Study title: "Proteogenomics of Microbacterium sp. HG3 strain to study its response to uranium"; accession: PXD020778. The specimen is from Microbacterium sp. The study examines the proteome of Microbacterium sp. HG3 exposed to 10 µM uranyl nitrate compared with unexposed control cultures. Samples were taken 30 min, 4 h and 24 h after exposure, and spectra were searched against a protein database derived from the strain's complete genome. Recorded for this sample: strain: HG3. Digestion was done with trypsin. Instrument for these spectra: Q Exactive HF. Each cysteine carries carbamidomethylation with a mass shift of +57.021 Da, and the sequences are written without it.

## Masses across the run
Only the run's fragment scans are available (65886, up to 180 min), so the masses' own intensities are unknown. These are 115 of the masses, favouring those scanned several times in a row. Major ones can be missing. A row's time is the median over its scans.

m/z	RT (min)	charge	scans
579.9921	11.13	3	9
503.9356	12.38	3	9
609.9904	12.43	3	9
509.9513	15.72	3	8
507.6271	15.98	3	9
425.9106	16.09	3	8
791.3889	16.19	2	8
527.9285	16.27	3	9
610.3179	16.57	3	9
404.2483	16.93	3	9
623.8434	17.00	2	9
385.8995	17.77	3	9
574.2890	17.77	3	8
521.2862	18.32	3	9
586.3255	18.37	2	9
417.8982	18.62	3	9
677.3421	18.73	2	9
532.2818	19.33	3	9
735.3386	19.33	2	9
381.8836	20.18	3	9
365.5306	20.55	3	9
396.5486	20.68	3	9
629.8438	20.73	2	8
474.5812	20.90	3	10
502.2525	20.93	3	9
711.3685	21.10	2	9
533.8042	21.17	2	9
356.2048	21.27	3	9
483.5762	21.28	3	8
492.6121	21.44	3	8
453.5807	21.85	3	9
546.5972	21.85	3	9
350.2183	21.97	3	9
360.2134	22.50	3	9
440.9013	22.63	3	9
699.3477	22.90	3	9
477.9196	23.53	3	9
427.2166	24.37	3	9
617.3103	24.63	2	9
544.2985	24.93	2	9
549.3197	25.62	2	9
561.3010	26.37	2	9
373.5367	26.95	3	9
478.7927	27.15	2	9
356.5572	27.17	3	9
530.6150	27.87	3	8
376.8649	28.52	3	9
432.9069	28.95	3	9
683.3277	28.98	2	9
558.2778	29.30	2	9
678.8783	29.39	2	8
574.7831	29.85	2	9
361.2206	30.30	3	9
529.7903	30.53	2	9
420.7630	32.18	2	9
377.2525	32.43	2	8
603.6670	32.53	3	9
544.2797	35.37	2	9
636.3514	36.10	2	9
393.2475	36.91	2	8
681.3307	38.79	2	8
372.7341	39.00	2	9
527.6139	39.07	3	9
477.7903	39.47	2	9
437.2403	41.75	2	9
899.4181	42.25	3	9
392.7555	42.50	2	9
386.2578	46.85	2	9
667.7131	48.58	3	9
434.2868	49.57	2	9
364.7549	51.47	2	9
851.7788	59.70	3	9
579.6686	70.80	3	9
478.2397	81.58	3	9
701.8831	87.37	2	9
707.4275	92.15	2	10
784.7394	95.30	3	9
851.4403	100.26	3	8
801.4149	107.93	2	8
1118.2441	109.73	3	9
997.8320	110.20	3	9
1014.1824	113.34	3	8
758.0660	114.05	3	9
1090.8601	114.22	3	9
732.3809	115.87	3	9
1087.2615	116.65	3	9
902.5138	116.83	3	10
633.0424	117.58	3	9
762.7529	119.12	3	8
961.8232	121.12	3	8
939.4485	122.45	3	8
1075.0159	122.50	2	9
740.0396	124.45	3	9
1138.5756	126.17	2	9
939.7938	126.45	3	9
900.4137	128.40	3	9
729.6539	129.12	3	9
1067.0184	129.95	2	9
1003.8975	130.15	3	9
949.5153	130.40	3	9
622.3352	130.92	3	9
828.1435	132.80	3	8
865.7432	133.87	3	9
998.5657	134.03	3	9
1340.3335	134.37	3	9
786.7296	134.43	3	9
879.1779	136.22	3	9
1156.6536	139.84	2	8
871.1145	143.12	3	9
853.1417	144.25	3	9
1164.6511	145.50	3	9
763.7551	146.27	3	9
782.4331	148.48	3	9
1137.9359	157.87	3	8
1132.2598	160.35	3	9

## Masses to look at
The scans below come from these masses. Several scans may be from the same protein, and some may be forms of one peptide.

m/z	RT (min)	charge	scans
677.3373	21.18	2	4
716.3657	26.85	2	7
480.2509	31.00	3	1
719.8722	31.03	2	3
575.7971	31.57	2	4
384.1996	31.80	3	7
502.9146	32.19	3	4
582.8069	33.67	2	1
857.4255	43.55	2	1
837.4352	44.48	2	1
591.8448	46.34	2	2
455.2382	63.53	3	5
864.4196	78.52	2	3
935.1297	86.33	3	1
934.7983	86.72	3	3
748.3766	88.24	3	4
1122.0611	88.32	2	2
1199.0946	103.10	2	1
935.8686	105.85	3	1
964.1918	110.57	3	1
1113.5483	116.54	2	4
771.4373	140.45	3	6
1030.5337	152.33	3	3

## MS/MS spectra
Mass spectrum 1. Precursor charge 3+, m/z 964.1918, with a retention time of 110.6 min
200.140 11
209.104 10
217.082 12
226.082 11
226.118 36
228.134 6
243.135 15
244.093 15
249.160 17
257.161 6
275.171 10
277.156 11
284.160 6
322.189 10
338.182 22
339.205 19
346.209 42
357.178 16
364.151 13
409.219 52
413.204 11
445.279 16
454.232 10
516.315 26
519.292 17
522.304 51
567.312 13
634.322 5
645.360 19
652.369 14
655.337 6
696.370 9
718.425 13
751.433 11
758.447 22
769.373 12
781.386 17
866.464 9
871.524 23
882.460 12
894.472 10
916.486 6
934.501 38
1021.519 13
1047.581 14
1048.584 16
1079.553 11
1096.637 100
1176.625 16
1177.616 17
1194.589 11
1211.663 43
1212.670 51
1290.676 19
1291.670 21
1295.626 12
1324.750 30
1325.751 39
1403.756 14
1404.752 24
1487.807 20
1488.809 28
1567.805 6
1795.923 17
Assignment: SIHALPVSEIENLYLDPQLLEAVAQK
Reliability: high
Fragment annotation: y2 275.171, y3 346.209, y4 445.279, y5 516.315, y6 645.360, y7 758.447, y8 871.524, y10 1096.637, y11 1211.663, y12 1324.750, y13 1487.807, b3 338.182, b4 409.219, b5 522.304, b7 718.425, b9 934.501, b10 1047.581, b11 1176.625, b12 1290.676, b13 1403.756, y2-18 257.161, b9-18 916.486, internal-NL-28 200.140, internal-HA 209.104, internal-SE 217.082, internal-EN-18 226.082, internal-PQ 226.118, internal-NL 228.134, internal-EI 243.135, internal-EN 244.093, internal-LY-28 249.160, internal-LY 277.156, internal-PVS 284.160, internal-IHA 322.189, internal-PQL 339.205, internal-IEN 357.178, internal-PVSE 413.204, internal-LDPQ 454.232, internal-PQLLEA 652.369, b10 iso1 1048.584, y11 iso1 1212.670, b12 iso1 1291.670, y12 iso1 1325.751, b13 iso1 1404.752, y13 iso1 1488.809

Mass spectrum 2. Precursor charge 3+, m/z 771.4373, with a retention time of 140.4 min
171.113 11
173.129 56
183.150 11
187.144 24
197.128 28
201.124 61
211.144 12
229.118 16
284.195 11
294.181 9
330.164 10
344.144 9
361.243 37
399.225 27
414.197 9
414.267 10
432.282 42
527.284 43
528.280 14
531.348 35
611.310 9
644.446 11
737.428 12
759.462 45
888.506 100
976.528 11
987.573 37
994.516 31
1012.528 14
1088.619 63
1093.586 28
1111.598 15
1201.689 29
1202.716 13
Assignment: LGLDQPLTSSVLTVEDIVATIK
Reliability: high
From: DNA-directed RNA polymerase subunit beta (NMQ05_03935, A0ACD4B8C8, Microbacterium maritypicum)
Fragment annotation: y3 361.243, y4 432.282, y5 531.348, y6 644.446, y7 759.462, y8 888.506, y9 987.573, y10 1088.619, y11 1201.689, b2 171.113, b3 284.195, b4 399.225, b5 527.284, b7 737.428, b10 1012.528, b11 1111.598, y4-18 414.267, b10-18 994.516, b11-18 1093.586, internal-TV-28 173.129, internal-PL-28 183.150, internal-TV 201.124, internal-PL 211.144, internal-LD 229.118, internal-TVE 330.164, internal-VED 344.144, internal-GLDQ 414.197

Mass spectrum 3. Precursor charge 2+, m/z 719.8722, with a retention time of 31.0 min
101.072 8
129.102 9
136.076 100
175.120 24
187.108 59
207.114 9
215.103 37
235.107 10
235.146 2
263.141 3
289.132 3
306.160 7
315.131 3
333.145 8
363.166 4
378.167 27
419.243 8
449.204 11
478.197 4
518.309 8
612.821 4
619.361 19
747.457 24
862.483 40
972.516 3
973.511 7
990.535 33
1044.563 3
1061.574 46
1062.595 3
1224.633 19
Assignment: DVYAQDKTVIMR
Reliability: high
Fragment annotation: y1 175.120, y2 306.160, y3 419.243, y4 518.309, y5 619.361, y6 747.457, y7 862.483, y8 990.535, y9 1061.574, y10 1224.633, y10^2+ 612.821, b2 215.103, b3 378.167, b4 449.204, y2-17 289.132, y8-17 973.511, y9-17 1044.563, a2 187.108, internal-YA-28 207.114, internal-YA 235.107, internal-VY-28 235.146, internal-VY 263.141, internal-AQD 315.131, internal-YAQ 363.166, internal-YAQD 478.197, immonium Q 101.072, immonium Y 136.076

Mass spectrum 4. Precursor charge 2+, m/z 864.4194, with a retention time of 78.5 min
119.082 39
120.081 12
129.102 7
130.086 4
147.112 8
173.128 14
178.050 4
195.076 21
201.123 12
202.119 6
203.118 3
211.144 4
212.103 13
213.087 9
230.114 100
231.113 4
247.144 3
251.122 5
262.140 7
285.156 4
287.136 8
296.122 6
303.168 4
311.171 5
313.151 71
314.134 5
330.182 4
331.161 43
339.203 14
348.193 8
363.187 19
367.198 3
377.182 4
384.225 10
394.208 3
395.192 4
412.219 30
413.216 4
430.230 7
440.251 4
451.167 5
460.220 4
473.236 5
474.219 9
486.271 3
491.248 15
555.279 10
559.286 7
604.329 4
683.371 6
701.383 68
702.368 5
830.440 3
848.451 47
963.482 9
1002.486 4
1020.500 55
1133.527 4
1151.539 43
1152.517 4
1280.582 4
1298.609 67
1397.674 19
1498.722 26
Assignment: TQTVFMGDFPLQTDK
Reliability: high
From: DNA-directed RNA polymerase subunit beta (NMQ05_03935, A0ACD4B8C8, Microbacterium maritypicum)
Fragment annotation: y1 147.112, y2 262.140, y3 363.187, y4 491.248, y5 604.329, y6 701.383, y7 848.451, y8 963.482, y9 1020.500, y10 1151.539, y11 1298.609, y12 1397.674, y13 1498.722, b2 230.114, b3 331.161, b4 430.230, y1-18 129.102, y1-17 130.086, y4-18 473.236, y4-17 474.219, y6-18 683.371, y7-18 830.440, y9-18 1002.486, y10-18 1133.527, b2-18 212.103, b2-17 213.087, b3-18 313.151, b3-17 314.134, b4-18 412.219, b5-18 559.286, a2 202.119, a3 303.168, internal-TV-28 173.128, internal-TV 201.123, internal-PL 211.144, internal-VF 247.144, internal-TVF-18 330.182, internal-PLQ 339.203, internal-TVF 348.193, internal-PLQT 440.251, internal-FMGD 451.167, internal-FPLQ 486.271, internal-PLQTD 555.279, immonium F 120.081

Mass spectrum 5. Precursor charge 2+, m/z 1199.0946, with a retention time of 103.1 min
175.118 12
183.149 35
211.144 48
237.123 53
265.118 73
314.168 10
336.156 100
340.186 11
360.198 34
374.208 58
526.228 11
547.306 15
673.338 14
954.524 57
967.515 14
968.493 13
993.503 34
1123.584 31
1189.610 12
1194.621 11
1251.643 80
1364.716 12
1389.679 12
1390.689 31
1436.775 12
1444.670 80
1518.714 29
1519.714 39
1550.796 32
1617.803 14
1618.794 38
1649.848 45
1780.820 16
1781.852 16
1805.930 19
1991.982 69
Assignment: TYAAPLYVEAEFMNHLTGEIK
Reliability: fairly high
From: DNA-directed RNA polymerase subunit beta (NMQ05_03935, A0ACD4B8C8, Microbacterium maritypicum)
Fragment annotation: y5 547.306, y10 1189.610, y12 1389.679, y13 1518.714, y14 1617.803, b2 265.118, b3 336.156, a2 237.123, internal-PLY 374.208, y13 iso1 1519.714

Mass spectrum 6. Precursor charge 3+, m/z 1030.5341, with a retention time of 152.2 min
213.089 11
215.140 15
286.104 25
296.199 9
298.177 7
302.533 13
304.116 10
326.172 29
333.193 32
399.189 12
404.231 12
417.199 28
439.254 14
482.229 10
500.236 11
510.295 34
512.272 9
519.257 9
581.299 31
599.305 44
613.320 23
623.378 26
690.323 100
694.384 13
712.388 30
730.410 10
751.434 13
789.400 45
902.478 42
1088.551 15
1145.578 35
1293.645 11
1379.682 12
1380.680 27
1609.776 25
Assignment: ISDTLTVPDLLALQTESFGWLVGNDAWK
Reliability: fairly high
From: DNA-directed RNA polymerase subunit beta (NMQ05_03935, A0ACD4B8C8, Microbacterium maritypicum)
Fragment annotation: y2 333.193, y3 404.231, y4 519.257, y6 690.323, y7 789.400, y8 902.478, y9 1088.551, y10 1145.578, y12 1379.682, y14 1609.776, b4 417.199, b7 730.410, b4-18 399.189, b5-18 512.272, b6-18 613.320, b7-18 712.388, internal-PD 213.089, internal-TL 215.140, internal-SDT-18 286.104, internal-TVP 298.177, internal-SDT 304.116, internal-PDL 326.172, internal-PDLL 439.254, internal-PDLLA 510.295, internal-PDLLAL 623.378

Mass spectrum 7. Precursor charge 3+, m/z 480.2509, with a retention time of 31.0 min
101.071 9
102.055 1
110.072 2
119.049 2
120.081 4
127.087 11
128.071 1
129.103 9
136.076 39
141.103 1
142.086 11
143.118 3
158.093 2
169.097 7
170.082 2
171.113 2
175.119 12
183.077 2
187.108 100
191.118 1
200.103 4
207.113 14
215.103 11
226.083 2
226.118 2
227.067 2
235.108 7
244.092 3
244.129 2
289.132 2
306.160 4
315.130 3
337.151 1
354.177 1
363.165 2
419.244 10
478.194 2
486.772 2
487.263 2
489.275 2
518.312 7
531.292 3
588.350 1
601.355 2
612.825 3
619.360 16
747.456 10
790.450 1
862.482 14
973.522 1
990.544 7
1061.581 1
The same neutral mass as scan 3, in a different charge state and at about the same time. The peaks in common include scan 3's y3, y4, y5, y6, y7, y8, y9 and y10^2+.
Assignment: DVYAQDKTVIMR
Reliability: high
Fragment annotation: y1 175.119, y2 306.160, y3 419.244, y4 518.312, y5 619.360, y6 747.456, y7 862.482, y8 990.544, y9 1061.581, y9^2+ 531.292, y10^2+ 612.825, b2 215.103, y1-17 158.093, y2-17 289.132, y5-18 601.355, y8-17 973.522, y8-18^2+ 486.772, y8-17^2+ 487.263, a2 187.108, internal-AQ 200.103, internal-YA-28 207.113, internal-YA 235.108, internal-QD 244.092, internal-DK 244.129, internal-AQD 315.130, internal-YAQ 363.165, internal-YAQD 478.194, immonium Q 101.071, immonium Y 136.076

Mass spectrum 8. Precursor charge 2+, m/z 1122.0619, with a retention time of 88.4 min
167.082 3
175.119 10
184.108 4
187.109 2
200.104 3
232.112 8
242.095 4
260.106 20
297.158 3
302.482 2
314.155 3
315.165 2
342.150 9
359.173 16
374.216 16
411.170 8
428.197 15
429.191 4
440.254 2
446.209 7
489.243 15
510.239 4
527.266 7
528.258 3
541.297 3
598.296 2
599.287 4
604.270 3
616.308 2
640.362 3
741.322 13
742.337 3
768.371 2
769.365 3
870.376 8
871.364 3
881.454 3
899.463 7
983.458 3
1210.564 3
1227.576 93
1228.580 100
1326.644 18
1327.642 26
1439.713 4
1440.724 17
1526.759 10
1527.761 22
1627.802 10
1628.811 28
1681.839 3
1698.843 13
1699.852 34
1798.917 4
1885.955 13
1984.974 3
Assignment: QMVSVATSLVPFLEHDDAQR
Reliability: high
From: DNA-directed RNA polymerase subunit beta (NMQ05_03935, A0ACD4B8C8, Microbacterium maritypicum)
Fragment annotation: y1 175.119, y3 374.216, y4 489.243, y5 604.270, y6 741.322, y7 870.376, y8 983.458, y10 1227.576, y11 1326.644, y12 1439.713, y13 1526.759, y14 1627.802, y15 1698.843, y16^2+ 899.463, b2 260.106, b3 359.173, b4 446.209, b6 616.308, y10-17 1210.564, y15-17 1681.839, b2-18 242.095, b3-17 342.150, b4-18 428.197, b5-18 527.266, b5-17 528.258, b6-18 598.296, b6-17 599.287, a2 232.112, internal-VS 187.109, internal-AQ 200.104, y10 iso1 1228.580, y11 iso1 1327.642

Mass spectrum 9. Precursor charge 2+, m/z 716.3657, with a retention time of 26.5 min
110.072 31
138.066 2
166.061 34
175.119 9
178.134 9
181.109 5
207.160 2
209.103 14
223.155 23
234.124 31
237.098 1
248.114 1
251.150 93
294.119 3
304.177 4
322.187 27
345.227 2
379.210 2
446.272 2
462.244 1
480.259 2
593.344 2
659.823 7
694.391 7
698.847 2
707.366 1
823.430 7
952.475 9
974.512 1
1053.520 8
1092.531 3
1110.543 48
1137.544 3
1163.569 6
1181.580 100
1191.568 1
Assignment: LHAGTEETFTGIR
Reliability: high
From: DNA-directed RNA polymerase subunit beta (NMQ05_03935, A0ACD4B8C8, Microbacterium maritypicum)
Fragment annotation: y1 175.119, y3 345.227, y4 446.272, y5 593.344, y6 694.391, y7 823.430, y8 952.475, y9 1053.520, y10 1110.543, y11 1181.580, y12^2+ 659.823, b2 251.150, b3 322.187, b4 379.210, b5 480.259, y10-18 1092.531, y11-18 1163.569, b3-18 304.177, b5-18 462.244, a2 223.155, precursor-18^2+ 707.366, internal-HA-28 181.109, internal-HA 209.103, immonium H 110.072

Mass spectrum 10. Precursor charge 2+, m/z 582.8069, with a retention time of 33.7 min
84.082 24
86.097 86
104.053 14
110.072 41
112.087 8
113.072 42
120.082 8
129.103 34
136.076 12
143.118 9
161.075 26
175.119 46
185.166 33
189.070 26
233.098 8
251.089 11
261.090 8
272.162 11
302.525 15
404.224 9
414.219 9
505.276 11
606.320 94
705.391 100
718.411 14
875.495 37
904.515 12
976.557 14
Assignment: GMTGLVTTAASR
Reliability: high
Fragment annotation: y1 175.119, y4 404.224, y5 505.276, y6 606.320, y7 705.391, y9 875.495, y10 976.557, b2 189.070, a2 161.075, internal-MT 233.098, internal-TGL 272.162, immonium L/I 86.097, immonium M 104.053, immonium R-17 112.087

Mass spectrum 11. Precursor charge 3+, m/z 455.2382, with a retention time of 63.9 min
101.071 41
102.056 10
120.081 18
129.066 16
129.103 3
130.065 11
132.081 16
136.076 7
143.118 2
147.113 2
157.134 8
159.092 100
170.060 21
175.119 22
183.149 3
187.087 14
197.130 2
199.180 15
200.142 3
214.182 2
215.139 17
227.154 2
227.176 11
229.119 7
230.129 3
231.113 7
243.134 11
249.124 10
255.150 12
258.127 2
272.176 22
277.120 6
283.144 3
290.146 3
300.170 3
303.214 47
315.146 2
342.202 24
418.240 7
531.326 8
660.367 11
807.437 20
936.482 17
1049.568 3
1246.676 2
Assignment: GAWLEFEIDKR
Reliability: high
From: DNA-directed RNA polymerase subunit beta (NMQ05_03935, A0ACD4B8C8, Microbacterium maritypicum)
Fragment annotation: y1 175.119, y2 303.214, y3 418.240, y4 531.326, y5 660.367, y6 807.437, y7 936.482, y8 1049.568, b2 129.066, b3 315.146, a2 101.071, internal-LE-28 215.139, internal-ID 229.119, internal-LE 243.134, internal-EF-28 249.124, internal-WL-28 272.176, internal-EF 277.120, internal-WL 300.170, immonium E 102.056, immonium F 120.081, immonium W 159.092

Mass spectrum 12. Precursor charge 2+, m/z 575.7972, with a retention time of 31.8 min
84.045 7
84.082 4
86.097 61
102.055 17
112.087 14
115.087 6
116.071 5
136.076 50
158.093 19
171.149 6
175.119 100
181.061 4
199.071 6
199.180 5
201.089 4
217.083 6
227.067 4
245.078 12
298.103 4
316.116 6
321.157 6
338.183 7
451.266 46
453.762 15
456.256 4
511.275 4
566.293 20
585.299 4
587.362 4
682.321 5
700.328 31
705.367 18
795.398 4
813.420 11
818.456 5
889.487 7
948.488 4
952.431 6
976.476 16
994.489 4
Assignment: EDALRDIYR
Reliability: high
From: DNA-directed RNA polymerase subunit beta (NMQ05_03935, A0ACD4B8C8, Microbacterium maritypicum)
Fragment annotation: y1 175.119, y2 338.183, y3 451.266, y4 566.293, y7^2+ 453.762, y8^2+ 511.275, b2 245.078, b3 316.116, b5 585.299, b6 700.328, b8 976.476, y1-17 158.093, y2-17 321.157, y5-17 705.367, y6-17 818.456, y7-17 889.487, b2-18 227.067, b3-18 298.103, b6-18 682.321, b7-18 795.398, a1 102.055, a2 217.083, internal-DALR 456.256, immonium E-18 84.045, immonium L/I 86.097, immonium R-17 112.087, immonium Y 136.076

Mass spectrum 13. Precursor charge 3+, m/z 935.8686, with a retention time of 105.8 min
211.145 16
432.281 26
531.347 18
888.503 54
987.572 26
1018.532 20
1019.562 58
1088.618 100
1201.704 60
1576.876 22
Assignment: INHKLGLDQPLTSSVLTVEDIVATIK with an M+1 precursor
Reliability: fairly high
From: DNA-directed RNA polymerase subunit beta (NMQ05_03935, A0ACD4B8C8, Microbacterium maritypicum)
Fragment annotation: y4 432.281, y5 531.347, y8 888.503, y9 987.572, y10 1088.618, y11 1201.704, b9 1019.562, internal-PL 211.145

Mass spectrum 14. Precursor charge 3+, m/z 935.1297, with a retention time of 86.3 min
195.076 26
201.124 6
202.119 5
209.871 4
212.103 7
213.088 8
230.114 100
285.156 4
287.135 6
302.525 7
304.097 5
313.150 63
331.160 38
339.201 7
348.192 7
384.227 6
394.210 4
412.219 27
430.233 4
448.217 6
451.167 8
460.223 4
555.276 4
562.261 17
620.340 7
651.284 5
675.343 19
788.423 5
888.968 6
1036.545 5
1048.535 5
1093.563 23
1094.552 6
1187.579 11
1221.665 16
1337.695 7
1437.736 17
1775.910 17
Compared with scan 4, this peptide measures about 1075.54 Da heavier. Recurring here: that scan's b2, b3 and b4.
Assignment: TQTVFMGDFPLQ[+0.9840]TDKGTFIINGSER
Reliability: fairly high
Runners-up: TQTVFMGDFPLQTDKGTFIINGSER with an M+1 precursor - very low
From: DNA-directed RNA polymerase subunit beta (NMQ05_03935, A0ACD4B8C8, Microbacterium maritypicum)
Fragment annotation (first sequence): y4 448.217, y5 562.261, y6 675.343, y7 788.423, y9 1036.545, y10 1093.563, y11 1221.665, y13 1437.736, y16^2+ 888.968, y19^2+ 1048.535, y21^2+ 1187.579, b2 230.114, b3 331.160, b4 430.233, y2-17 287.135, b2-18 212.103, b2-17 213.088, b3-18 313.150, b4-18 412.219, a2 202.119, internal-TV 201.124, internal-ING 285.156, internal-MGD 304.097, internal-TVF 348.192, internal-FMGD 451.167

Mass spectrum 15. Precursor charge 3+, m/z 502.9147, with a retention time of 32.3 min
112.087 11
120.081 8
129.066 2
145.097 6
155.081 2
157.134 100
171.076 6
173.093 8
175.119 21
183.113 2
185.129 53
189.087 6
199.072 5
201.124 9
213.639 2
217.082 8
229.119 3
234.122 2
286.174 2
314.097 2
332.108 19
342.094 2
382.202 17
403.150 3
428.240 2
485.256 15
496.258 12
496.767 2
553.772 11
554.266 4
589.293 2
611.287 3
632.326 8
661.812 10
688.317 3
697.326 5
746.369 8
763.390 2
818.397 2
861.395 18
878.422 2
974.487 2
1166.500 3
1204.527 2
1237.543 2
Assignment: LATDDIDNFGNRR
Reliability: high
From: DNA-directed RNA polymerase subunit beta (NMQ05_03935, A0ACD4B8C8, Microbacterium maritypicum)
Fragment annotation: y1 175.119, y6 763.390, y6^2+ 382.202, y7 878.422, y8^2+ 496.258, y9^2+ 553.772, y10^2+ 611.287, y11^2+ 661.812, y12^2+ 697.326, b2 185.129, b3 286.174, y3-17 428.240, y4-17 485.256, y5-17 632.326, y6-17 746.369, y7-17 861.395, y8-17 974.487, y10-17 1204.527, y12-18^2+ 688.317, a2 157.134, internal-AT-28 145.097, internal-AT-18 155.081, internal-AT 173.093, internal-TD-28 189.087, internal-TD-18 199.072, internal-DI-28 201.124, internal-TD 217.082, internal-DI 229.119, internal-TDD-18 314.097, internal-TDD 332.108, internal-ATDD 403.150, immonium R-17 112.087, immonium F 120.081

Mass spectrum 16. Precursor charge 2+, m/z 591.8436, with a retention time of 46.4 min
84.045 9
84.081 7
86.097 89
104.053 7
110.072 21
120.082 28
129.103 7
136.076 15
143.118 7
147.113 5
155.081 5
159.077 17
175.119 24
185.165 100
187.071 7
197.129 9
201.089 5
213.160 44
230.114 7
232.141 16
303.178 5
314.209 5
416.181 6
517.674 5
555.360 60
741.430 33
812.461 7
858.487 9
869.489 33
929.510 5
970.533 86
Assignment: LVTGAGEPLLGR
Reliability: high
From: THIF-type NAD/FAD binding fold domain-containing protein (MTE01_12690, A0A4Y3QJA0, Microbacterium testaceum)
Fragment annotation: y1 175.119, y2 232.141, y5 555.360, y7 741.430, y8 812.461, y9 869.489, y10 970.533, b2 213.160, b3 314.209, a2 185.165, internal-TG 159.077, internal-GE 187.071, internal-TGA 230.114, immonium E-18 84.045, immonium L/I 86.097

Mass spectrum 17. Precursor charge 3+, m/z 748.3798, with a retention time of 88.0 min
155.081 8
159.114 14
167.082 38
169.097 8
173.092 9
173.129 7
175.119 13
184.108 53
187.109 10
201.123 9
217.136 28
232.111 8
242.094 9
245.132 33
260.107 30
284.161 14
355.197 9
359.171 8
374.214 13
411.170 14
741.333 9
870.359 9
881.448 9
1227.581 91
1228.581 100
The same neutral mass as scan 8, in a different charge state and at about the same time. Shared peaks include scan 8's b2, b3, y1, y3, y6, y7 and y10.
Assignment: QMVSVATSLVPFLEHDDAQR
Reliability: fairly high
From: DNA-directed RNA polymerase subunit beta (NMQ05_03935, A0ACD4B8C8, Microbacterium maritypicum)
Fragment annotation: y1 175.119, y3 374.214, y6 741.333, y7 870.359, y10 1227.581, b2 260.107, b3 359.171, b2-18 242.094, a2 232.111, y10 iso1 1228.581

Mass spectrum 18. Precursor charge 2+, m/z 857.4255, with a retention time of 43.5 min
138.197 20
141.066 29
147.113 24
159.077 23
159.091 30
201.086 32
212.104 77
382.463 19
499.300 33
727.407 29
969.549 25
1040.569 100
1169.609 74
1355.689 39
Assignment: GTAEWEAELLDSHKK
Reliability: high
Fragment annotation: y1 147.113, y4 499.300, y6 727.407, y8 969.549, y9 1040.569, y10 1169.609, y11 1355.689, b2 159.077, b2-18 141.066, b3-18 212.104, internal-AE 201.086, immonium W 159.091

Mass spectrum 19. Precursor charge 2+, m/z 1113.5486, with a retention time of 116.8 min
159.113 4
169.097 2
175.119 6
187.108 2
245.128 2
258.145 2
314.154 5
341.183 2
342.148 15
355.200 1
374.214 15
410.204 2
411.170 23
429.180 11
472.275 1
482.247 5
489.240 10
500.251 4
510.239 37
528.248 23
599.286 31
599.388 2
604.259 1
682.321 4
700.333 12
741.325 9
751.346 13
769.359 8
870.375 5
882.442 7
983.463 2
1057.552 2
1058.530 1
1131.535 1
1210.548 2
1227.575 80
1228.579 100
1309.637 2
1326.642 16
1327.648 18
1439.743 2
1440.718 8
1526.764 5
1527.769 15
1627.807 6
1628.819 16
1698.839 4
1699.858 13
Against scan 8, this peptide measures about 17.03 Da lighter. Shared peaks include scan 8's y4, y6, y7, y10, y11, y13, y14 and y15. Shifted by that mass: scan 8's b3 to 342.148, b4 to 429.180, b6 to 599.286.
Assignment: [-17.0265]-QMVSVATSLVPFLEHDDAQR
Reliability: high
From: DNA-directed RNA polymerase subunit beta (NMQ05_03935, A0ACD4B8C8, Microbacterium maritypicum)
Fragment annotation: y1 175.119, y3 374.214, y4 489.240, y6 741.325, y7 870.375, y10 1227.575, y11 1326.642, y13 1526.764, y14 1627.807, y15 1698.839, b3 342.148, b4 429.180, b5 528.248, b6 599.286, b7 700.333, y10-17 1210.548, b4-18 411.170, b5-18 510.239, b7-18 682.321, b8-18 769.359, b9-18 882.442, a3 314.154, a5 500.251, internal-VS-28 159.113, internal-VS-18 169.097, internal-VS 187.108, internal-PF 245.128, internal-SVA 258.145, y10 iso1 1228.579, y11 iso1 1327.648

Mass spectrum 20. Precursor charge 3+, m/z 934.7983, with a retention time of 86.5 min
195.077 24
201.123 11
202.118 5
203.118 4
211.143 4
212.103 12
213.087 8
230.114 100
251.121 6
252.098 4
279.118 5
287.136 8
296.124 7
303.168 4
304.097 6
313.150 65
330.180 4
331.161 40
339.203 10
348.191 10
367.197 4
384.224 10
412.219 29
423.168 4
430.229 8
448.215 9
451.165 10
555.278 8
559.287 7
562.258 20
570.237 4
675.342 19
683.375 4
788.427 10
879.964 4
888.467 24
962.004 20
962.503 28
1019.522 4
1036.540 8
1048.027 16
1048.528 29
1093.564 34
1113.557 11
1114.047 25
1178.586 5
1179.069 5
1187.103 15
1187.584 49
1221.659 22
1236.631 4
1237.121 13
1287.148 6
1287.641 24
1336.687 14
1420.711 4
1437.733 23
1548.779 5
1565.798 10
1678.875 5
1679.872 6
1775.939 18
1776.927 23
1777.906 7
Compared with scan 14, the neutral mass is about 0.99 Da lighter. The peaks in common include scan 14's y4, y5, y6, y7, y9, y10, y11 and y13. Shifted by that mass, divided by the ion's charge: scan 14's y16^2+ to 888.467, y19^2+ to 1048.027.
Assignment: TQTVFMGDFPLQTDKGTFIINGSER
Reliability: high
From: DNA-directed RNA polymerase subunit beta (NMQ05_03935, A0ACD4B8C8, Microbacterium maritypicum)
Fragment annotation: y4 448.215, y5 562.258, y6 675.342, y7 788.427, y9 1036.540, y10 1093.564, y11 1221.659, y12 1336.687, y13 1437.733, y14 1565.798, y15 1678.875, y16 1775.939, y16^2+ 888.467, y17^2+ 962.004, y18^2+ 1019.522, y19^2+ 1048.027, y20^2+ 1113.557, y23^2+ 1287.148, b2 230.114, b3 331.161, b4 430.229, y2-17 287.136, y13-17 1420.711, y14-17 1548.779, b2-18 212.103, b2-17 213.087, b3-18 313.150, b4-18 412.219, b5-18 559.287, a2 202.118, a3 303.168, internal-TV 201.123, internal-PL 211.143, internal-FM-28 251.121, internal-FM 279.118, internal-MGD 304.097, internal-TVF-18 330.180, internal-PLQ 339.203, internal-TVF 348.191, internal-FMGD 451.165, internal-PLQTD 555.278, internal-PLQTDK 683.375, y17^2+ iso1 962.503, y19^2+ iso1 1048.528, y15 iso1 1679.872, y16 iso1 1776.927

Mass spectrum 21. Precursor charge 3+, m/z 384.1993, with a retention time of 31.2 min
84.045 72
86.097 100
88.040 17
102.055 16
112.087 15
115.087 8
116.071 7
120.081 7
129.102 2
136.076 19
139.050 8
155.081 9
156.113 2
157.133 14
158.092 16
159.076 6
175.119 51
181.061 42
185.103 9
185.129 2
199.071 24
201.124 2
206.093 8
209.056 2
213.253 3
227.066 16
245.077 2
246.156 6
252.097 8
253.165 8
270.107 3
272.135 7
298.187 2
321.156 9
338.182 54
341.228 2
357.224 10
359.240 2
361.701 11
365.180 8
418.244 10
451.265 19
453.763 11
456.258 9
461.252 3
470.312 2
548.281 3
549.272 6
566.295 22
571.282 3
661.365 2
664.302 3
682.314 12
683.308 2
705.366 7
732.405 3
The same neutral mass as scan 12, in a different charge state. Shared peaks include that scan's b2, y1, y2, y3, y4 and y7^2+.
Assignment: EDALRDIYR
Reliability: high
From: DNA-directed RNA polymerase subunit beta (NMQ05_03935, A0ACD4B8C8, Microbacterium maritypicum)
Fragment annotation: y1 175.119, y2 338.182, y3 451.265, y4 566.295, y5^2+ 361.701, y6^2+ 418.244, y7^2+ 453.763, b2 245.077, y1-17 158.092, y2-17 321.156, y4-18 548.281, y4-17 549.272, y5-17 705.366, b2-18 227.066, b6-18 682.314, b6-17 683.308, a1 102.055, internal-AL-28 157.133, internal-AL 185.129, internal-RD 272.135, internal-ALR 341.228, internal-DALR 456.258, immonium E-18 84.045, immonium L/I 86.097, immonium D 88.040, immonium R-17 112.087, immonium Y 136.076

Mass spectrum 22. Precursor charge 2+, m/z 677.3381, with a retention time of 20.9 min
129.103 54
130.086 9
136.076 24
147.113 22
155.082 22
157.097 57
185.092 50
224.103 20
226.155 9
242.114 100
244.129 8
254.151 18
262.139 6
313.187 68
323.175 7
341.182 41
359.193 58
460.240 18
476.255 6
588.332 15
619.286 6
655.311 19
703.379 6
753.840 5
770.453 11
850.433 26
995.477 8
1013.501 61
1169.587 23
Assignment: SPGVYFDKTPDK
Reliability: high
From: DNA-directed RNA polymerase subunit beta (NMQ05_03935, A0ACD4B8C8, Microbacterium maritypicum)
Fragment annotation: y1 147.113, y2 262.139, y3 359.193, y4 460.240, y5 588.332, y7 850.433, y8 1013.501, y10 1169.587, b2 185.092, b3 242.114, b4 341.182, b9 995.477, y1-18 129.103, y1-17 130.086, y2-18 244.129, b3-18 224.103, b4-18 323.175, a2 157.097, a4 313.187, internal-PG 155.082, internal-PGV 254.151, immonium Y 136.076

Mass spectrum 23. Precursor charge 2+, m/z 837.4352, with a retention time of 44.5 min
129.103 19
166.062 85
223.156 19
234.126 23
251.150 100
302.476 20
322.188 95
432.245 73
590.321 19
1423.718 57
Compared with scan 9, the neutral mass is about 242.14 Da heavier. Shared peaks include that scan's b2 and b3. Shifted by that mass: that scan's y11 to 1423.718 (y14 here).
Assignment: LHAGTEETFTGIRGGK
Reliability: low
From: DNA-directed RNA polymerase subunit beta (NMQ05_03935, A0ACD4B8C8, Microbacterium maritypicum), if the peptide is right
Fragment annotation: y14 1423.718, b2 251.150, b3 322.188, y1-18 129.103, a2 223.156

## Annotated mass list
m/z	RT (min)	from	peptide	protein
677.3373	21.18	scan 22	SPGVYFDKTPDK	DNA-directed RNA polymerase subunit beta (A0ACD4B8C8)
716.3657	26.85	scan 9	LHAGTEETFTGIR	DNA-directed RNA polymerase subunit beta (A0ACD4B8C8)
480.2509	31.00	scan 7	DVYAQDKTVIMR	-
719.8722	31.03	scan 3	DVYAQDKTVIMR	-
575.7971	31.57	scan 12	EDALRDIYR	DNA-directed RNA polymerase subunit beta (A0ACD4B8C8)
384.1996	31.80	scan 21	EDALRDIYR	DNA-directed RNA polymerase subunit beta (A0ACD4B8C8)
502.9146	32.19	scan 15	LATDDIDNFGNRR	DNA-directed RNA polymerase subunit beta (A0ACD4B8C8)
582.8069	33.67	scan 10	GMTGLVTTAASR	-
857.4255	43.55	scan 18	GTAEWEAELLDSHKK	-
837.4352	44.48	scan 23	LHAGTEETFTGIRGGK (uncertain)	DNA-directed RNA polymerase subunit beta (A0ACD4B8C8), if the peptide is right
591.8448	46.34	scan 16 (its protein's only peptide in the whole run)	LVTGAGEPLLGR	THIF-type NAD/FAD binding fold domain-containing protein (A0A4Y3QJA0) (rests on one peptide)
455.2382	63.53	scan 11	GAWLEFEIDKR	DNA-directed RNA polymerase subunit beta (A0ACD4B8C8)
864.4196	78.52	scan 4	TQTVFMGDFPLQTDK	DNA-directed RNA polymerase subunit beta (A0ACD4B8C8)
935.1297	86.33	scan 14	TQTVFMGDFPLQ[+0.9840]TDKGTFIINGSER	DNA-directed RNA polymerase subunit beta (A0ACD4B8C8)
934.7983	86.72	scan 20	TQTVFMGDFPLQTDKGTFIINGSER	DNA-directed RNA polymerase subunit beta (A0ACD4B8C8)
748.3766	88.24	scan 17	QMVSVATSLVPFLEHDDAQR	DNA-directed RNA polymerase subunit beta (A0ACD4B8C8)
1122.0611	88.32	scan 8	QMVSVATSLVPFLEHDDAQR	DNA-directed RNA polymerase subunit beta (A0ACD4B8C8)
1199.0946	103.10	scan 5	TYAAPLYVEAEFMNHLTGEIK	DNA-directed RNA polymerase subunit beta (A0ACD4B8C8)
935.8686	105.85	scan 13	INHKLGLDQPLTSSVLTVEDIVATIK with an M+1 precursor	DNA-directed RNA polymerase subunit beta (A0ACD4B8C8)
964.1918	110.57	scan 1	SIHALPVSEIENLYLDPQLLEAVAQK	-
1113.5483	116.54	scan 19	[-17.0265]-QMVSVATSLVPFLEHDDAQR	DNA-directed RNA polymerase subunit beta (A0ACD4B8C8)
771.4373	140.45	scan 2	LGLDQPLTSSVLTVEDIVATIK	DNA-directed RNA polymerase subunit beta (A0ACD4B8C8)
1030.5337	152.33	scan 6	ISDTLTVPDLLALQTESFGWLVGNDAWK	DNA-directed RNA polymerase subunit beta (A0ACD4B8C8)

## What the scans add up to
- Scans 2, 4, 5, 6, 8, 9, 11, 12, 13, 14, 15, 17, 19, 20, 21 and 22: 12 peptides of DNA-directed RNA polymerase subunit beta (NMQ05_03935, A0ACD4B8C8, Microbacterium maritypicum). These scans cover residues 27-54, 116-161, 170-181, 197-207, 259-267, 304-329, 334-346, 355-367 and 577-596 of its 1167 residues. Scan 23 may belong here too.